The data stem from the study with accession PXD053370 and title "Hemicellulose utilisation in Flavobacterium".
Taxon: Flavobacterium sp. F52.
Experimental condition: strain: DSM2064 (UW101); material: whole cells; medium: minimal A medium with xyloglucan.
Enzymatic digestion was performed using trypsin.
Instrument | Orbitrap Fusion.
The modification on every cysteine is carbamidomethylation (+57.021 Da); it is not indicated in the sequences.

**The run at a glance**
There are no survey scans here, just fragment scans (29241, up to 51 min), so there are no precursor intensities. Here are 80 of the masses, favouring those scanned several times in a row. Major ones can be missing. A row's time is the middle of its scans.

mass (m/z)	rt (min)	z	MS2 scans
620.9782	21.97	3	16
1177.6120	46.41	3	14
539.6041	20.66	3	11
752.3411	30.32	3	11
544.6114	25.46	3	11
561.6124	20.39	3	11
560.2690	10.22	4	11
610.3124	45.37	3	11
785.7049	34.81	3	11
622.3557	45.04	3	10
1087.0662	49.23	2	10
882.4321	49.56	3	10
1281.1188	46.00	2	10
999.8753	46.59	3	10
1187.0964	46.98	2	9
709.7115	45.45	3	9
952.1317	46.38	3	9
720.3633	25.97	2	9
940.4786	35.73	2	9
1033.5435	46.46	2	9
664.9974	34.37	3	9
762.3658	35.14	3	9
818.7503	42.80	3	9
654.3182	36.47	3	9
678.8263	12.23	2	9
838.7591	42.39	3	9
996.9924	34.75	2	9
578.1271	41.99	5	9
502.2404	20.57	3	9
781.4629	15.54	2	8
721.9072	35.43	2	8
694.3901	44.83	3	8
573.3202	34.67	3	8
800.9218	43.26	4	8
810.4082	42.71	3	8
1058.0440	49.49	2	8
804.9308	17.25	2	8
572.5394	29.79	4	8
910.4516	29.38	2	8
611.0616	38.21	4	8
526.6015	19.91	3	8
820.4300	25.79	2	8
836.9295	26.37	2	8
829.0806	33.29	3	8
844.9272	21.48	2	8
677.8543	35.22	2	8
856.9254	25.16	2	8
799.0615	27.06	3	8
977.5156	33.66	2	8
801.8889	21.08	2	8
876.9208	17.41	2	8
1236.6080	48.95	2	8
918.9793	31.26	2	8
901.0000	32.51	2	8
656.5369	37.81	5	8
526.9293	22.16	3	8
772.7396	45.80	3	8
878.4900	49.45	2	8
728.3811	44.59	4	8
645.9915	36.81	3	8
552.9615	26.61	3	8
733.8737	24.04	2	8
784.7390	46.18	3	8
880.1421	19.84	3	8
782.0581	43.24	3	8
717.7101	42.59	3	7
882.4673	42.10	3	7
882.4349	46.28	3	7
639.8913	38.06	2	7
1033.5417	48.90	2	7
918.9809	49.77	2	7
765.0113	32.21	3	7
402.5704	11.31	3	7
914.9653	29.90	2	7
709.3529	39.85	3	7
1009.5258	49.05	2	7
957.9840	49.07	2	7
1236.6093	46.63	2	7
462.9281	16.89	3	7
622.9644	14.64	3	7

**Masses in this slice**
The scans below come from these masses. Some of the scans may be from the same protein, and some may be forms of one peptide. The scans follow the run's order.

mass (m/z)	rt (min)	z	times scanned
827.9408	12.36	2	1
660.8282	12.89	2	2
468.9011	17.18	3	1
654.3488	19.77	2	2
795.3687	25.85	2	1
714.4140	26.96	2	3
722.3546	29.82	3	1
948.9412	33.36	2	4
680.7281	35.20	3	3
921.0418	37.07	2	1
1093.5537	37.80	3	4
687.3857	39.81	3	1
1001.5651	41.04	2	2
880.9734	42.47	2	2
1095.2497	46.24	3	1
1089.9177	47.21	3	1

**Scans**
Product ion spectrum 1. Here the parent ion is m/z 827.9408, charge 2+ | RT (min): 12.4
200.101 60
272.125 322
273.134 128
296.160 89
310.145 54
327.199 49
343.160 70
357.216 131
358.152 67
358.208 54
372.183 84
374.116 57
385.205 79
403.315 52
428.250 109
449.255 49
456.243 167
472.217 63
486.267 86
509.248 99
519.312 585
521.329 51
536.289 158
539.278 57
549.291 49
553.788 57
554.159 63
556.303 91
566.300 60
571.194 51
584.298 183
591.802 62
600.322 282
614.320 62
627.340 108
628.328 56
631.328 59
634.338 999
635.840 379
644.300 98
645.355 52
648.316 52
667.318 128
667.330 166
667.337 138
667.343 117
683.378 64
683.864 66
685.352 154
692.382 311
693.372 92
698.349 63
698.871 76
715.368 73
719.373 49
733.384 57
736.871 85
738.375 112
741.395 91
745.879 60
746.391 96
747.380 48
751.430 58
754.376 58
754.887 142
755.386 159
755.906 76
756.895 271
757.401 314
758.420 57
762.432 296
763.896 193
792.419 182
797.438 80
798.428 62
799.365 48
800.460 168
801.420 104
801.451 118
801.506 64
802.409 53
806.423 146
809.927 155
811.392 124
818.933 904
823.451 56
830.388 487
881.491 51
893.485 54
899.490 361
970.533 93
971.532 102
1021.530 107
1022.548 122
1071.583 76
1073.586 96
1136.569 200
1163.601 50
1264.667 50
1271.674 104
Matched peaks: 519.312 y5+ | 634.338 y6+ | 762.432 y7+ | 899.490 y8+ | 970.533 y9+ | 1071.583 y10+ | 536.289 y10++ | 600.322 y11++ | 635.840 y12++ | 692.382 y13++ | 756.895 y14++ | 792.419 y15++ | 272.125 b3+ | 385.205 b4+ | 456.243 b5+ | 584.298 b6+ | 685.352 b7+ | 1021.530 b10+ | 1136.569 b11+ | 698.349 b14++ | 754.887 b15++ | 881.491 y8-H2O+ | 591.802 y11-NH3++ | 627.340 y12-NH3++ | 683.378 y13-H2O++ | 683.864 y13-NH3++ | 566.300 b6-H2O+ | 667.343 b7-H2O+ | 738.375 b8-H2O+ | 745.879 b15-H2O++ | 428.250 a5+ | 556.303 a6+ | 818.933 precursor-H2O++ | 200.101 int AQ | 372.183 int AQTA | 755.386 b15++ 13C | 757.401 y14++ 13C | 971.532 y9+ 13C
Ranked matches: {"AAEIAQTAHKN[+0.9840]GTTLK": "very high, 99%"}
Source protein: Fumarate hydratase class II (fumC, A0ABY0LU02, Flavobacterium anhuiense)

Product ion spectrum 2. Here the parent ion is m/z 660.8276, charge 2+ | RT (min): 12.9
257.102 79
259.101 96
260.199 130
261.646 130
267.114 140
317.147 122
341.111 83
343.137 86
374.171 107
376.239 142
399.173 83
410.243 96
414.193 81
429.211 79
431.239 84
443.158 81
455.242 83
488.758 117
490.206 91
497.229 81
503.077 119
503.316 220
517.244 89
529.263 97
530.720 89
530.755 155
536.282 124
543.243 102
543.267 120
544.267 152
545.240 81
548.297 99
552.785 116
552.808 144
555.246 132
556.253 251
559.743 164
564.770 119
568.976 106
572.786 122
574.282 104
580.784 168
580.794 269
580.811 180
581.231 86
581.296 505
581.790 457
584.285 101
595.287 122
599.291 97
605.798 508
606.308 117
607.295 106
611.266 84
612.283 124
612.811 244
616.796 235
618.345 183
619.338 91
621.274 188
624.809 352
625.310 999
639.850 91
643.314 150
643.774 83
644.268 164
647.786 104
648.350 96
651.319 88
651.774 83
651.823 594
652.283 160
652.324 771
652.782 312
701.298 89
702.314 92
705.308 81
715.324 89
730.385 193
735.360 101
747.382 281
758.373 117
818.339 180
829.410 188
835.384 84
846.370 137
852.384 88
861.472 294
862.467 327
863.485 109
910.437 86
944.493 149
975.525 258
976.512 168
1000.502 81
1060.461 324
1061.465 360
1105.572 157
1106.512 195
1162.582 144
Matched peaks: -
Ranked matches: unknown

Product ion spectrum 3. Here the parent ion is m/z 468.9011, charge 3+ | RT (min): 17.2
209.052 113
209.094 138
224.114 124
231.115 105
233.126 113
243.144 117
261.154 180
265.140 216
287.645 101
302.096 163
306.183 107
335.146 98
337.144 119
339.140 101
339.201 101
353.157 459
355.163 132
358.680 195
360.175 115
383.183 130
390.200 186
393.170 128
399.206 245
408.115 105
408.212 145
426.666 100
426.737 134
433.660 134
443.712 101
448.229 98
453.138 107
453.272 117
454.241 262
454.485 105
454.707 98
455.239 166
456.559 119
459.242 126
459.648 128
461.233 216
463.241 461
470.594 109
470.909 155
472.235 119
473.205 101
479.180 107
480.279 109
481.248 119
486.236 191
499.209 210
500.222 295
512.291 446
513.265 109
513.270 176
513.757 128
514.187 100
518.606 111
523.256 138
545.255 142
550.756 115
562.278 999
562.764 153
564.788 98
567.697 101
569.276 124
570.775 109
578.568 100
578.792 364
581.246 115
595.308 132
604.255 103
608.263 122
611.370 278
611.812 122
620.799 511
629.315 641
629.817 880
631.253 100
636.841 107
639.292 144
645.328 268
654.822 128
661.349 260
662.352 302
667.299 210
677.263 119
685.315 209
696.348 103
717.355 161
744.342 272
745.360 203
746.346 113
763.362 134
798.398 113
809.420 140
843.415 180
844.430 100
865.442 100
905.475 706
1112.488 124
Matched peaks: 261.154 y2+ | 390.200 y3+ | 461.233 y4+ | 562.278 y5+ | 661.349 y6+ | 905.475 y8+ | 578.792 y10++ | 629.315 y11++ | 500.222 b4+ | 744.342 b6+ | 843.415 b7+ | 243.144 y2-H2O+ | 545.255 y5-NH3+ | 513.265 y9-NH3++ | 231.115 b2-H2O+ | 620.799 b11-H2O++ | 335.146 int TNH-H2O | 353.157 int TNH | 629.817 y11++ 13C
Ranked matches: {"FTNHPFVTAENK": "very high, 99%"}
Source protein: Fumarate hydratase class II (fumC, A0ABY0LU02, Flavobacterium anhuiense)

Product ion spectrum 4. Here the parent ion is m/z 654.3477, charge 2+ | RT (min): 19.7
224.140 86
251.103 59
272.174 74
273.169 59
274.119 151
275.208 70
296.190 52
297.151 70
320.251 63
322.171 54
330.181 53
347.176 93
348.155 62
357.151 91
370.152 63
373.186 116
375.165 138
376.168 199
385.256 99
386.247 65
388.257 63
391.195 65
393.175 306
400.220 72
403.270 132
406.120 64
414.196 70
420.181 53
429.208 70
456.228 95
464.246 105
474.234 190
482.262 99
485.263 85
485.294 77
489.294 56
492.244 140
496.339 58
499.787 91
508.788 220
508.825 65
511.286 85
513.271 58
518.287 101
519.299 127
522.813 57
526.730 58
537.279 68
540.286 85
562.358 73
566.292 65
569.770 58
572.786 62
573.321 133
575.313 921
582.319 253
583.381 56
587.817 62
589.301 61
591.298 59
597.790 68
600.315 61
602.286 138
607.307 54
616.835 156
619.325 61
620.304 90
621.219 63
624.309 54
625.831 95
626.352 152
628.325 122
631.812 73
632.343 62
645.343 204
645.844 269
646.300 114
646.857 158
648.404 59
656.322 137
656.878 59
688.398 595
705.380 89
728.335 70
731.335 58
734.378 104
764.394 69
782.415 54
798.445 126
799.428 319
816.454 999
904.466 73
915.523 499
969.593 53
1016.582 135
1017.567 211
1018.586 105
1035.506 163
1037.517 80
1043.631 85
Matched peaks: 275.208 y2+ | 403.270 y3+ | 518.287 y4+ | 575.313 y5+ | 688.398 y6+ | 816.454 y7+ | 915.523 y8+ | 1016.582 y9+ | 508.788 y9++ | 582.319 y10++ | 625.831 y11++ | 393.175 b4+ | 492.244 b5+ | 620.304 b6+ | 385.256 y3-H2O+ | 798.445 y7-H2O+ | 799.428 y7-NH3+ | 400.220 y7-NH3++ | 499.787 y9-H2O++ | 573.321 y10-H2O++ | 616.835 y11-H2O++ | 274.119 b3-H2O+ | 375.165 b4-H2O+ | 474.234 b5-H2O+ | 602.286 b6-H2O+ | 572.786 b11-NH3++ | 464.246 a5+ | 645.343 precursor-H2O++ | 645.844 precursor-NH3++ | 414.196 int QIGD | 429.208 int GDQK
Ranked matches: {"GSFTVQIGDQKK": "very high, 99%"}

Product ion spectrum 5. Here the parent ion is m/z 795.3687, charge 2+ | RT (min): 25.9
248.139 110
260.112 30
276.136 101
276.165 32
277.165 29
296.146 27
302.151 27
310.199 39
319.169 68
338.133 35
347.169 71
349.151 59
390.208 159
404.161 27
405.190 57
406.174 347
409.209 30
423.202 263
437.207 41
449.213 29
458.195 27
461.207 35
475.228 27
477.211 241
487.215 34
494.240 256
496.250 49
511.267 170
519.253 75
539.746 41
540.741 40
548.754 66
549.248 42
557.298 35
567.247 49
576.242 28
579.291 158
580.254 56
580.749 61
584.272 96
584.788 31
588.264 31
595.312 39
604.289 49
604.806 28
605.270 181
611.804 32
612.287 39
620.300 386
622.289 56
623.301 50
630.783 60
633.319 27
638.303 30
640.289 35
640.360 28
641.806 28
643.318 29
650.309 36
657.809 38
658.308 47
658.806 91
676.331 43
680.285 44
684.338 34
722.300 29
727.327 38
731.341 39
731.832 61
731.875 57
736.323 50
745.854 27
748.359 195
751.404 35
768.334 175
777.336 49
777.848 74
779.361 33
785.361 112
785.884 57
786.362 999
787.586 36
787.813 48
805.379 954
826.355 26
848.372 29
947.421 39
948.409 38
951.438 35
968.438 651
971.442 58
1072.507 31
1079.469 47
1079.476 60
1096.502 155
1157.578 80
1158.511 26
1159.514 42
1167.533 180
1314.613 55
Matched peaks: 319.169 y3+ | 390.208 y4+ | 519.253 y5+ | 620.300 y6+ | 748.359 y7+ | 805.379 y8+ | 968.438 y9+ | 1096.502 y10+ | 548.754 y10++ | 1167.533 y11+ | 584.272 y11++ | 1314.613 y12+ | 657.809 y12++ | 731.341 y13++ | 276.136 b2+ | 423.202 b3+ | 494.240 b4+ | 622.289 b5+ | 785.361 b6+ | 302.151 y3-NH3+ | 1079.476 y10-NH3+ | 539.746 y10-H2O++ | 405.190 b3-H2O+ | 406.174 b3-NH3+ | 477.211 b4-NH3+ | 604.289 b5-H2O+ | 605.270 b5-NH3+ | 768.334 b6-NH3+ | 248.139 a2+ | 786.362 precursor-H2O++ | 347.169 int FAQ | 349.151 int QYG | 658.308 y12++ 13C
Ranked matches: {"QFFAQYGQTEASGR": "very high, 99%"}

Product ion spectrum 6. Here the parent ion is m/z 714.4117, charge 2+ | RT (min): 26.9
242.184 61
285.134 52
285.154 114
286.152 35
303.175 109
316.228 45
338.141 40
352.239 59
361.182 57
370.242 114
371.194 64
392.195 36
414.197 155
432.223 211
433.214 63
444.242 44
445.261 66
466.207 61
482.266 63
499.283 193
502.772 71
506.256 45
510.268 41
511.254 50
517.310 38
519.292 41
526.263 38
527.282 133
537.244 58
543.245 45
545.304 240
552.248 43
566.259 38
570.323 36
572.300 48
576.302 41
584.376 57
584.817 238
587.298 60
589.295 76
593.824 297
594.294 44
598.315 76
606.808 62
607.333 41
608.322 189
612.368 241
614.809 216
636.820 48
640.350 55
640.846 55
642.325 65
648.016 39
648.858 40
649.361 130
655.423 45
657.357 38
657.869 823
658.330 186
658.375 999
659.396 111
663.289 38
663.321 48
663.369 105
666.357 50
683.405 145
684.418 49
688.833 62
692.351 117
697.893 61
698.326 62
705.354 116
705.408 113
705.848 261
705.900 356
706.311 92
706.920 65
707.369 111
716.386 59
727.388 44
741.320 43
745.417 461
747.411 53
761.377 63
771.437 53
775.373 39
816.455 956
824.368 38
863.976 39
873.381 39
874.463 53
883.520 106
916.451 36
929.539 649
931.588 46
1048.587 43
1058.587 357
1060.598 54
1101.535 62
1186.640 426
Matched peaks: 303.175 y2+ | 432.223 y3+ | 545.304 y4+ | 658.375 y5+ | 745.417 y6+ | 816.455 y7+ | 929.539 y8+ | 1058.587 y9+ | 1186.640 y10+ | 593.824 y10++ | 657.869 y11++ | 242.184 b2+ | 370.242 b3+ | 499.283 b4+ | 612.368 b5+ | 683.405 b6+ | 883.520 b8+ | 286.152 y2-NH3+ | 527.282 y4-H2O+ | 584.817 y10-H2O++ | 648.858 y11-H2O++ | 649.361 y11-NH3++ | 352.239 b3-H2O+ | 482.266 b4-NH3+ | 584.376 a5+ | 705.408 precursor-H2O++ | 705.900 precursor-NH3++
Ranked matches: {"IKQEIASIIEQR": "very high, 99%"}
Source protein: Histidinol-phosphate aminotransferase (hisC, A0ABY0LNH6, Flavobacterium anhuiense)

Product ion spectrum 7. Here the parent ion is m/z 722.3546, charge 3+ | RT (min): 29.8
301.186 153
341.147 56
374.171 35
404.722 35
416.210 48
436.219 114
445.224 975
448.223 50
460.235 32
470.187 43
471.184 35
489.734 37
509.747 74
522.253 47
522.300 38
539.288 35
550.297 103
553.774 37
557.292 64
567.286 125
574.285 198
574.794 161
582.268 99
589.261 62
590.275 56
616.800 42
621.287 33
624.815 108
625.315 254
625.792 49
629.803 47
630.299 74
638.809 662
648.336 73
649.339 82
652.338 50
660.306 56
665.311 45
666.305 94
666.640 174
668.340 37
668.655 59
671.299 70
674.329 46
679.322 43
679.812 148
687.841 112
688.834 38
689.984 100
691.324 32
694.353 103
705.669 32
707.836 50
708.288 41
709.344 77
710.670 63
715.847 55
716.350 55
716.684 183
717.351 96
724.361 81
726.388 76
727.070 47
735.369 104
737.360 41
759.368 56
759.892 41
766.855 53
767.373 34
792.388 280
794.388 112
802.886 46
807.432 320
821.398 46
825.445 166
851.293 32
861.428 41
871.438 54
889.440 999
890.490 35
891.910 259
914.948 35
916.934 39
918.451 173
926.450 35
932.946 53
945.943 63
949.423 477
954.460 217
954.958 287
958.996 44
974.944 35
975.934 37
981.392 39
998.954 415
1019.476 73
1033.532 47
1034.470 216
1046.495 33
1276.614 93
Matched peaks: 301.186 y3+ | 448.223 y4+ | 648.336 y6+ | 735.369 y7+ | 792.388 y8+ | 889.440 y9+ | 445.224 y9++ | 509.747 y10++ | 679.812 y13++ | 861.428 y16++ | 954.460 y18++ | 557.292 b6+ | 694.353 b7+ | 807.432 b8+ | 1033.532 b10+ | 574.285 b11++ | 1276.614 b12+ | 638.809 b12++ | 715.847 b14++ | 759.368 b15++ | 802.886 b16++ | 932.946 b18++ | 717.351 y7-H2O+ | 825.445 y9-CH4SO+ | 871.438 y9-H2O+ | 436.219 y9-H2O++ | 671.299 y13-NH3++ | 916.934 y17-H2O++ | 945.943 y18-NH3++ | 539.288 b6-H2O+ | 629.803 b12-H2O++ | 630.299 b12-NH3++ | 716.350 precursor-H2O+++ | 716.684 precursor-NH3+++ | 341.147 int PEN | 470.187 int PENE | 589.261 int PGSSIM[+15.9949] | 954.958 y18++ 13C
Ranked matches: {"SGIGEIHIPENEPGSSIM[+15.9949]PGK": "very high, 99%"}
Source protein: Fumarate hydratase class II (fumC, A0ABY0LU02, Flavobacterium anhuiense)

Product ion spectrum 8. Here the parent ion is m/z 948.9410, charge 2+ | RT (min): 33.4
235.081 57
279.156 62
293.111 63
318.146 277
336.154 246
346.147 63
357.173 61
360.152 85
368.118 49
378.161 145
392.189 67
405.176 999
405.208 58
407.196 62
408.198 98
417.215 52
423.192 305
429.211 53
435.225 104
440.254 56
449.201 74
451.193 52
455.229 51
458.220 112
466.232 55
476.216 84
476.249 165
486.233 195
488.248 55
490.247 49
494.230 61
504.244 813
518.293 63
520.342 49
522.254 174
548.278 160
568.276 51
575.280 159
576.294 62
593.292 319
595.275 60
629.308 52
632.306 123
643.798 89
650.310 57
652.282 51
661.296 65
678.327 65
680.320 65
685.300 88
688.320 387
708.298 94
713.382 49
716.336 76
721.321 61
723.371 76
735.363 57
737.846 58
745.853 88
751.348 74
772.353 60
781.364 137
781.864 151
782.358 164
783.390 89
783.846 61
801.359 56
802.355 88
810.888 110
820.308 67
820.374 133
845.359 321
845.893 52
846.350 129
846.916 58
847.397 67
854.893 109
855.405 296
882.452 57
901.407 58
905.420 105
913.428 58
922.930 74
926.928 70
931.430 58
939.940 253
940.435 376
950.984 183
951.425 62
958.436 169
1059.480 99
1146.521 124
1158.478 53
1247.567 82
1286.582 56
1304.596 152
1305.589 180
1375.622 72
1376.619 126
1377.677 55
Matched peaks: 407.196 y3+ | 708.298 y5+ | 845.359 y6+ | 958.436 y7+ | 1059.480 y8+ | 1146.521 y9+ | 1247.567 y10+ | 1375.622 y12+ | 688.320 y12++ | 737.846 y13++ | 781.364 y14++ | 854.893 y15++ | 905.420 y16++ | 336.154 b3+ | 423.192 b4+ | 522.254 b5+ | 593.292 b6+ | 650.310 b7+ | 751.348 b8+ | 1304.596 b13+ | 745.853 b14++ | 772.353 y14-H2O++ | 845.893 y15-H2O++ | 318.146 b3-H2O+ | 405.176 b4-H2O+ | 504.244 b5-H2O+ | 575.280 b6-H2O+ | 632.306 b7-H2O+ | 820.374 b9-H2O+ | 1286.582 b13-H2O+ | 643.798 b13-H2O++ | 801.359 b15-H2O++ | 939.940 precursor-H2O++ | 940.435 precursor-NH3++ | 405.208 int FSVA | 435.225 int TFSV | 781.864 y14++ 13C | 1305.589 b13+ 13C
Ranked matches: {"STFSVAGTSTLHDWEMK": "very high, 99%"}
Source protein: Polyisoprenoid-binding protein YceI (SAMN02927916_4475, A0ABY0M3N7, Flavobacterium anhuiense)

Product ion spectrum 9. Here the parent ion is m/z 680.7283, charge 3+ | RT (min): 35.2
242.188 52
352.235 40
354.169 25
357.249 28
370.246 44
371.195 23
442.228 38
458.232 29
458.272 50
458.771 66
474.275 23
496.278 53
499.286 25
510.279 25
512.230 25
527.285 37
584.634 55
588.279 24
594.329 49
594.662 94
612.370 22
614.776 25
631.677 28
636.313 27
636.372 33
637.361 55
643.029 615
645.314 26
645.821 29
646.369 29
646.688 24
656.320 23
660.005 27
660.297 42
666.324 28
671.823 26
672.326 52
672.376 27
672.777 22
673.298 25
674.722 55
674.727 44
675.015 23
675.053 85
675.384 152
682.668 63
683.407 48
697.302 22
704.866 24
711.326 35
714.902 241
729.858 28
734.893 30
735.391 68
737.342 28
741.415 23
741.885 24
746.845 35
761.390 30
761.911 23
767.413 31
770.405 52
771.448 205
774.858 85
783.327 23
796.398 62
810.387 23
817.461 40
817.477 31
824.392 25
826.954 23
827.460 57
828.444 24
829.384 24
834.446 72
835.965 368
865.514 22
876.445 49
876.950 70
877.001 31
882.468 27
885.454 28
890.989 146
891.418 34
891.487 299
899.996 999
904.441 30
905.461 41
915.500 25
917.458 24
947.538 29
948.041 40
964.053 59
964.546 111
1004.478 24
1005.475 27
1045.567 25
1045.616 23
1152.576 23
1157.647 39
Against scan 6, the neutral mass is about 612.35 Da heavier. Shared peaks include that scan's b2+, b3+, b4+, b5+ and b6+. Moved by the same mass, divided by the ion's charge: scan 6's y4+ to 1157.647 (y9+ here), y10++ to 899.996 (y15++ here), y11++ to 964.053 (y16++ here).
Matched peaks: 458.272 y7++ | 1157.647 y9+ | 714.902 y12++ | 771.448 y13++ | 835.965 y14++ | 899.996 y15++ | 964.053 y16++ | 643.029 y16+++ | 242.188 b2+ | 370.246 b3+ | 499.286 b4+ | 612.370 b5+ | 683.407 b6+ | 834.446 b14++ | 890.989 b15++ | 947.538 b16++ | 826.954 y14-H2O++ | 827.460 y14-NH3++ | 891.487 y15-NH3++ | 352.235 b3-H2O+ | 865.514 b8-H2O+ | 882.468 b15-NH3++ | 674.727 precursor-H2O+++ | 675.053 precursor-NH3+++ | 442.228 int QEIA | 675.384 precursor-NH3+++ 13C | 948.041 b16++ 13C | 964.546 y16++ 13C
Ranked matches: {"IKQEIASIIEQREELLK": "very high, 99%"}
Source protein: Histidinol-phosphate aminotransferase (hisC, A0ABY0LNH6, Flavobacterium anhuiense)

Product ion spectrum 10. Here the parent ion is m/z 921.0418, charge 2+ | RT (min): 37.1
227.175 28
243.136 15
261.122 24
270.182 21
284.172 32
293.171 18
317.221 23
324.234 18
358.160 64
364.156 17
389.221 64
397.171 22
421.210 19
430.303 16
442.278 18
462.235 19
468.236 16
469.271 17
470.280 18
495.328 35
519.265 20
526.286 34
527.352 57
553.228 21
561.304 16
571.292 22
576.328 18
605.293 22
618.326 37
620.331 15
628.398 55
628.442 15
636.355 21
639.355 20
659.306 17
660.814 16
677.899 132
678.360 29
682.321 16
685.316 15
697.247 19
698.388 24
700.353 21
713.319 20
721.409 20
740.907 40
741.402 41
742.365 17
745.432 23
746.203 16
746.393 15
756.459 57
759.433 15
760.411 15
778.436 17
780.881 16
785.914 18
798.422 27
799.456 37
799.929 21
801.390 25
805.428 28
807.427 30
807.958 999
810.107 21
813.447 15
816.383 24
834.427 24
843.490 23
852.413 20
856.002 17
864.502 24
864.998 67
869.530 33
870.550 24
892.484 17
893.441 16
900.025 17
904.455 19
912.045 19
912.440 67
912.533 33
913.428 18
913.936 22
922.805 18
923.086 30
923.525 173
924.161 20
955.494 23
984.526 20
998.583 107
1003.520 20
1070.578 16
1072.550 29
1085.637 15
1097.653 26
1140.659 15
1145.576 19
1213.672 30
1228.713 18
Matched peaks: 317.221 y3+ | 430.303 y4+ | 527.352 y5+ | 628.398 y6+ | 756.459 y7+ | 869.530 y8+ | 998.583 y9+ | 1097.653 y10+ | 677.899 y12++ | 759.433 y13++ | 807.958 y14++ | 864.502 y15++ | 227.175 b2+ | 324.234 b3+ | 843.490 b7+ | 1085.637 b9+ | 1213.672 b10+ | 799.456 y14-NH3++ | 856.002 y15-NH3++ | 912.045 precursor-H2O++ | 912.533 precursor-NH3++ | 261.122 int PY | 358.160 int EVE | 389.221 int PYK | 421.210 int YKE
Ranked matches: {"ILPYKEVEIQTPLGIK": "very high, 99%"}

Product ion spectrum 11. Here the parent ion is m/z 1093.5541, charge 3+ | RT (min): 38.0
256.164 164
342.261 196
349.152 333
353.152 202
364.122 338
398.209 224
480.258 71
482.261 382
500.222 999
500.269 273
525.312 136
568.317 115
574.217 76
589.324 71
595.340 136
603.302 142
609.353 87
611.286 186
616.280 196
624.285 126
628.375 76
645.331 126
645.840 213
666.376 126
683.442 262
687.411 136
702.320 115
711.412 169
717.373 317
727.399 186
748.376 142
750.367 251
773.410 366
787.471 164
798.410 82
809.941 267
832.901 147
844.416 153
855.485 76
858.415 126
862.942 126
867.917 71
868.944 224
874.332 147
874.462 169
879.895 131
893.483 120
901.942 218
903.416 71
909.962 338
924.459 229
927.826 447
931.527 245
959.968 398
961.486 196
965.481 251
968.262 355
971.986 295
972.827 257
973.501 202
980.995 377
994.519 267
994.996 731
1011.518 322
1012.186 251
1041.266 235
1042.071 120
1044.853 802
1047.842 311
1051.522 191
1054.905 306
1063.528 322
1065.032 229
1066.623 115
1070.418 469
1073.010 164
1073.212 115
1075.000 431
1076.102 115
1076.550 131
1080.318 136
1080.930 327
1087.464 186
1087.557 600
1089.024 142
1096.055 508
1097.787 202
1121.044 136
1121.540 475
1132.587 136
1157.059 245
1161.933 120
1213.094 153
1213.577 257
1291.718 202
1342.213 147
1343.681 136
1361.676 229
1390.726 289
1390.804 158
Matched peaks: 525.312 y5+ | 645.840 y12++ | 773.410 y15++ | 1132.587 y21++ | 500.222 b4+ | 994.996 b18++ | 1063.528 b19++ | 1121.044 b20++ | 1213.094 b22++ | 568.317 y11-H2O++ | 1343.681 y13-H2O+ | 858.415 b15-H2O++ | 1087.557 precursor-H2O+++
Ranked matches: {"FTNHPFVTAENKFEALAAHDAIVETHGALK": "high, 90%"}
Source protein: Fumarate hydratase class II (fumC, A0ABY0LU02, Flavobacterium anhuiense)

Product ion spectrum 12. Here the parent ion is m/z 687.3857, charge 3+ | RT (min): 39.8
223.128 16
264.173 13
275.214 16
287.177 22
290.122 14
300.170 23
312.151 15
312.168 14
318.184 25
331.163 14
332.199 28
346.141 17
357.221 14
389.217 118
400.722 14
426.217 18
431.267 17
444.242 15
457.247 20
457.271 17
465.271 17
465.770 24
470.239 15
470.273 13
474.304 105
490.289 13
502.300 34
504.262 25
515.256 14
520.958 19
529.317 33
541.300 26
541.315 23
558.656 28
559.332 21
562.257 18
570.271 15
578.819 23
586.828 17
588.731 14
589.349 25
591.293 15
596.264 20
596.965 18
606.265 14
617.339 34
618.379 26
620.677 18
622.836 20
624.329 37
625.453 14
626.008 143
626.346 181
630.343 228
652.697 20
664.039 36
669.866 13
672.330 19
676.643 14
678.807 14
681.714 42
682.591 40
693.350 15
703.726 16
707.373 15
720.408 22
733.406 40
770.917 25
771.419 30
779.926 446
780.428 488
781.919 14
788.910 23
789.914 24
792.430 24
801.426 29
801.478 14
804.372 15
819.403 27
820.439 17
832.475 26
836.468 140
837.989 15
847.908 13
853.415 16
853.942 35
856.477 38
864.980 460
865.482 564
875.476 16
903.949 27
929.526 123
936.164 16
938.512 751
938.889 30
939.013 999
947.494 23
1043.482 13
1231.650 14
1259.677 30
Matched peaks: 618.379 y5+ | 733.406 y6+ | 832.475 y7+ | 929.526 y8+ | 465.271 y8++ | 529.317 y9++ | 586.828 y10++ | 1259.677 y11+ | 630.343 y11++ | 779.926 y13++ | 836.468 y14++ | 864.980 y15++ | 938.512 y16++ | 626.008 y16+++ | 332.199 b3+ | 389.217 b4+ | 502.300 b5+ | 770.917 y13-H2O++ | 771.419 y13-NH3++ | 474.304 a5+ | 681.714 precursor-NH3+++ | 300.170 int IW | 431.267 int LFGI | 444.242 int LSDK | 470.273 int GIWL | 504.262 int FGIW | 626.346 y16+++ 13C | 780.428 y13++ 13C | 865.482 y15++ 13C | 939.013 y16++ 13C
Ranked matches: {"ALFGIWLSDKPVDETLKK": "very high, 99%"}
Source protein: Chalcone-flavanone isomerase (NU08_3173, A0A444VWL7, Flavobacterium anhuiense)

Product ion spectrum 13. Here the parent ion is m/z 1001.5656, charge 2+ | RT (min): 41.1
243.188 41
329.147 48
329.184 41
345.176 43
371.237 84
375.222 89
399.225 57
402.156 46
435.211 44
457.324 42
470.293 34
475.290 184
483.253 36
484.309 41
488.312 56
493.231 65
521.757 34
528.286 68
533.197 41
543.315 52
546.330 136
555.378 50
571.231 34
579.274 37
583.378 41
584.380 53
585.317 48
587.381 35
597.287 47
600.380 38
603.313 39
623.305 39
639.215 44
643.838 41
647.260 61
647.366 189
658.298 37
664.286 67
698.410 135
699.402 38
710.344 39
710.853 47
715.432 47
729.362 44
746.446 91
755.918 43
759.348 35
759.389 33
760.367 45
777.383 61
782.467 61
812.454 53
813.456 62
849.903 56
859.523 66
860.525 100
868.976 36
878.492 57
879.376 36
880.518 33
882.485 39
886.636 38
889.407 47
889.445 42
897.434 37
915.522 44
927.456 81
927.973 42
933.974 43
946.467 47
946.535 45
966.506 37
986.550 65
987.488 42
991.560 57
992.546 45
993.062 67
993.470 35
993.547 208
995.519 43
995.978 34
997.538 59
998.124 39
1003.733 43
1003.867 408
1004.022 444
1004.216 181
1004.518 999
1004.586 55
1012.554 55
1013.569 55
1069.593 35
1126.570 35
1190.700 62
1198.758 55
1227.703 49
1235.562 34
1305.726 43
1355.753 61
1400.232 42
Matched peaks: 475.290 y4+ | 546.330 y5+ | 647.366 y6+ | 746.446 y7+ | 859.523 y8+ | 1190.700 y11+ | 484.309 b4+ | 583.378 b5+ | 698.410 b6+ | 812.454 b7+ | 1012.554 b9+ | 1355.753 b12+ | 345.176 y3-NH3+ | 543.315 y10-H2O++ | 1126.570 b10-NH3+ | 755.918 b14-NH3++ | 868.976 b16-H2O++ | 992.546 precursor-H2O++ | 993.062 precursor-NH3++
Ranked matches: {"IKELVDNSLMLVTALNTK": "very high, 99%"}
Source protein: Fumarate hydratase class II (fumC, A0ABY0LU02, Flavobacterium anhuiense)

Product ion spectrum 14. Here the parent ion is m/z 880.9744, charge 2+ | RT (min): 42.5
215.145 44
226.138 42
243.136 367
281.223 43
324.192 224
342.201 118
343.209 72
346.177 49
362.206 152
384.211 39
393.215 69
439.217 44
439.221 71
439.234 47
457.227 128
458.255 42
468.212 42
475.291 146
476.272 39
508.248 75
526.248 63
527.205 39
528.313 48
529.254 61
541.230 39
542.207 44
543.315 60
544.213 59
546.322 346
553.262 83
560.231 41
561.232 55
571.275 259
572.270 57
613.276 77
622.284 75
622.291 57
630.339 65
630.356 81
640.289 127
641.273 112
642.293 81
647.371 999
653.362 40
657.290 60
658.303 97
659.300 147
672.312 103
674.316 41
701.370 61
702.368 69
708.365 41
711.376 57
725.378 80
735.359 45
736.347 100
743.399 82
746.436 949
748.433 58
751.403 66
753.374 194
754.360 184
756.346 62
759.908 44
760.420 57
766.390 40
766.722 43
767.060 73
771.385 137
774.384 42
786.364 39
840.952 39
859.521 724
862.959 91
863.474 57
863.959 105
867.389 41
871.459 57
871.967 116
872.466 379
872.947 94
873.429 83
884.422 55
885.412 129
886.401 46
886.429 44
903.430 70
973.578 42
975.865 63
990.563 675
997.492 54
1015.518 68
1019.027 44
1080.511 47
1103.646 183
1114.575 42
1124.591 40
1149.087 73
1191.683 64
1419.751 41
Compared with scan 13, this peptide measures about 241.18 Da lighter. Recurring here: that scan's y4+, y5+, y6+, y7+ and y8+. Moved by the same mass: scan 13's b5+ to 342.201 (b3+ here), b6+ to 457.227 (b4+ here), b7+ to 571.275 (b5+ here), b9+ to 771.385 (b7+ here), b12+ to 1114.575 (b10+ here).
Matched peaks: 362.206 y3+ | 475.291 y4+ | 546.322 y5+ | 647.371 y6+ | 746.436 y7+ | 859.521 y8+ | 990.563 y9+ | 1103.646 y10+ | 1419.751 y13+ | 759.908 y14++ | 243.136 b2+ | 342.201 b3+ | 457.227 b4+ | 571.275 b5+ | 658.303 b6+ | 771.385 b7+ | 1015.518 b9+ | 1114.575 b10+ | 458.255 y4-NH3+ | 528.313 y5-H2O+ | 630.339 y6-NH3+ | 543.315 y10-H2O++ | 701.370 y13-H2O++ | 751.403 y14-NH3++ | 324.192 b3-H2O+ | 439.217 b4-H2O+ | 553.262 b5-H2O+ | 640.289 b6-H2O+ | 641.273 b6-NH3+ | 753.374 b7-H2O+ | 754.360 b7-NH3+ | 884.422 b8-H2O+ | 885.412 b8-NH3+ | 997.492 b9-H2O+ | 871.967 precursor-H2O++ | 872.466 precursor-NH3++
Ranked matches: {"ELVDNSLMLVTALNTK": "very high, 99%"}
Source protein: Fumarate hydratase class II (fumC, A0ABY0LU02, Flavobacterium anhuiense)

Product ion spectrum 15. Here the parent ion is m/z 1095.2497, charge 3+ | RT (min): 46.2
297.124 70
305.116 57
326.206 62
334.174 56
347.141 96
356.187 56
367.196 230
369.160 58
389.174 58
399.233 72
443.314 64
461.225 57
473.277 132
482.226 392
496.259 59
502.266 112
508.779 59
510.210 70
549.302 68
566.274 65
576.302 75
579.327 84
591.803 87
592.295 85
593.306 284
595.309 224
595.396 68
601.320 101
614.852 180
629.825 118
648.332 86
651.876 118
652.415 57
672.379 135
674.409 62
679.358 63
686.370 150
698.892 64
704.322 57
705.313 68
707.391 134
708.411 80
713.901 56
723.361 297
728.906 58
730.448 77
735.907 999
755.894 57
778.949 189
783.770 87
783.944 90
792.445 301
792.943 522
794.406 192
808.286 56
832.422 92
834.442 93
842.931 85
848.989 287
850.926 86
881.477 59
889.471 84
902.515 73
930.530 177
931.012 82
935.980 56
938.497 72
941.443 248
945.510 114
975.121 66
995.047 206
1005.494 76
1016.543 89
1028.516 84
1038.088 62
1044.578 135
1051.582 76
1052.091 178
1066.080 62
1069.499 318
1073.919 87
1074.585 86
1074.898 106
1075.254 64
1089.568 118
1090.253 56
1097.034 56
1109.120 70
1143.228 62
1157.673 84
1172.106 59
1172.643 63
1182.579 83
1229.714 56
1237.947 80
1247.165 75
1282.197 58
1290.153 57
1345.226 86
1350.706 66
Matched peaks: 367.196 y3+ | 482.226 y4+ | 595.309 y5+ | 723.361 y6+ | 794.406 y7+ | 941.443 y8+ | 1069.499 y9+ | 1182.579 y10+ | 591.803 y10++ | 648.332 y11++ | 850.926 y14++ | 935.980 y16++ | 1028.516 y18++ | 730.448 b7+ | 902.515 b9+ | 1044.578 b11+ | 1157.673 b12+ | 579.327 b12++ | 614.852 b13++ | 707.391 b15++ | 735.907 b16++ | 792.445 b17++ | 848.989 b18++ | 930.530 b19++ | 995.047 b20++ | 1051.582 b21++ | 1345.226 b26++ | 1005.494 y9-CH4SO+ | 698.892 b15-NH3++ | 783.944 b17-NH3++ | 1073.919 precursor-CH4SO+++ | 1089.568 precursor-NH3+++ | 502.266 int IIQM[+15.9949] | 792.943 b17++ 13C | 1052.091 b21++ 13C
Ranked matches: {"VLPIAVHGDAAIAGQGILYEIIQM[+15.9949]AQLDGYK": "very high, 99%"}

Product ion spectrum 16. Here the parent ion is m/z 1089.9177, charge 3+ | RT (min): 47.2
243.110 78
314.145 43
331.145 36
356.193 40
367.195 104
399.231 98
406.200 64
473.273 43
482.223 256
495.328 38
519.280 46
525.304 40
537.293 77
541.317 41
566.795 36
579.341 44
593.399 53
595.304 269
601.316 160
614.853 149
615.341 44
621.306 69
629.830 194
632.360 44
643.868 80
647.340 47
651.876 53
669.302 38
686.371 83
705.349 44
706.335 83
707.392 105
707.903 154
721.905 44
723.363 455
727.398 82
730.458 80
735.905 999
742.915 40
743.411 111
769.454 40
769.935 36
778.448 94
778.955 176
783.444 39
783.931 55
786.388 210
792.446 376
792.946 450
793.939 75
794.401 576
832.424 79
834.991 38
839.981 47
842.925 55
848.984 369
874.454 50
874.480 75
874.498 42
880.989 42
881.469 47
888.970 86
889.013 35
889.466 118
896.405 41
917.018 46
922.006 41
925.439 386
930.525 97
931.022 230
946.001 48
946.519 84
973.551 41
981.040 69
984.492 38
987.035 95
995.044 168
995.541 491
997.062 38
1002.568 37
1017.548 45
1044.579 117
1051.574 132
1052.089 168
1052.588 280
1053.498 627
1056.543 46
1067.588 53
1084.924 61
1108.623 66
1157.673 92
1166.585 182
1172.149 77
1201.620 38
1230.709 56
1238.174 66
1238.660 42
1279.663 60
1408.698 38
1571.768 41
Compared with scan 15, the neutral mass is about 16.00 Da lighter. Shared peaks include that scan's b19++, b20++, b21++, y3+, y4+, y5+, y6+ and y7+. Moved by the same mass, divided by the ion's charge: scan 15's y8+ to 925.439, y9+ to 1053.498, y10+ to 1166.585, y14++ to 842.925.
Matched peaks: 367.195 y3+ | 482.223 y4+ | 595.304 y5+ | 723.363 y6+ | 794.401 y7+ | 925.439 y8+ | 1053.498 y9+ | 1166.585 y10+ | 1279.663 y11+ | 1408.698 y12+ | 1571.768 y13+ | 786.388 y13++ | 842.925 y14++ | 593.399 b6+ | 730.458 b7+ | 973.551 b10+ | 1044.579 b11+ | 1157.673 b12+ | 579.341 b12++ | 614.853 b13++ | 707.392 b15++ | 735.905 b16++ | 792.446 b17++ | 848.984 b18++ | 930.525 b19++ | 995.044 b20++ | 1051.574 b21++ | 1172.149 b23++ | 705.349 y6-H2O+ | 706.335 y6-NH3+ | 727.398 b16-NH3++ | 783.444 b17-H2O++ | 783.931 b17-NH3++ | 839.981 b18-H2O++ | 922.006 b19-NH3++ | 314.145 int AGQG | 331.145 int QMA | 356.193 int GQGI | 519.280 int ILYE | 792.946 b17++ 13C
Ranked matches: {"VLPIAVHGDAAIAGQGILYEIIQMAQLDGYK": "very high, 99%"}

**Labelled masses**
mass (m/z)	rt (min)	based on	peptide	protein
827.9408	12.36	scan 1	AAEIAQTAHKN[+0.9840]GTTLK	fumC
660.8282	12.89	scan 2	unlabelled	-
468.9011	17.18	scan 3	FTNHPFVTAENK	fumC
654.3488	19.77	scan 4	GSFTVQIGDQKK	-
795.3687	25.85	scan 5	QFFAQYGQTEASGR	-
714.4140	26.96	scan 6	IKQEIASIIEQR	hisC
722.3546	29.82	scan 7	SGIGEIHIPENEPGSSIM[+15.9949]PGK	fumC
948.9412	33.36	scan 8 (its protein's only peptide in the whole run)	STFSVAGTSTLHDWEMK	Polyisoprenoid-binding protein YceI (A0ABY0M3N7) (rests on one peptide)
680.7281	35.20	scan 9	IKQEIASIIEQREELLK	hisC
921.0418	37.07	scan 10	ILPYKEVEIQTPLGIK	-
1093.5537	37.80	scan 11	FTNHPFVTAENKFEALAAHDAIVETHGALK	fumC
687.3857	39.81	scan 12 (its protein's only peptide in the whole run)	ALFGIWLSDKPVDETLKK	Chalcone-flavanone isomerase (A0A444VWL7) (rests on one peptide)
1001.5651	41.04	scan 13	IKELVDNSLMLVTALNTK	fumC
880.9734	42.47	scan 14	ELVDNSLMLVTALNTK	fumC
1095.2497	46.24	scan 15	VLPIAVHGDAAIAGQGILYEIIQM[+15.9949]AQLDGYK	-
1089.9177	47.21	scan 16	VLPIAVHGDAAIAGQGILYEIIQMAQLDGYK	-

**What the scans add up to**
- Scans 1, 3, 7, 11, 13 and 14: 6 peptides of Fumarate hydratase class II (fumC, A0ABY0LU02, Flavobacterium anhuiense). These scans cover residues 254-283, 305-325, 399-416 and 422-437 of its 461 residues.
- Scans 6 and 9: 2 peptides of Histidinol-phosphate aminotransferase (hisC, A0ABY0LNH6, Flavobacterium anhuiense). These scans cover residues 259-275 of its 348 residues.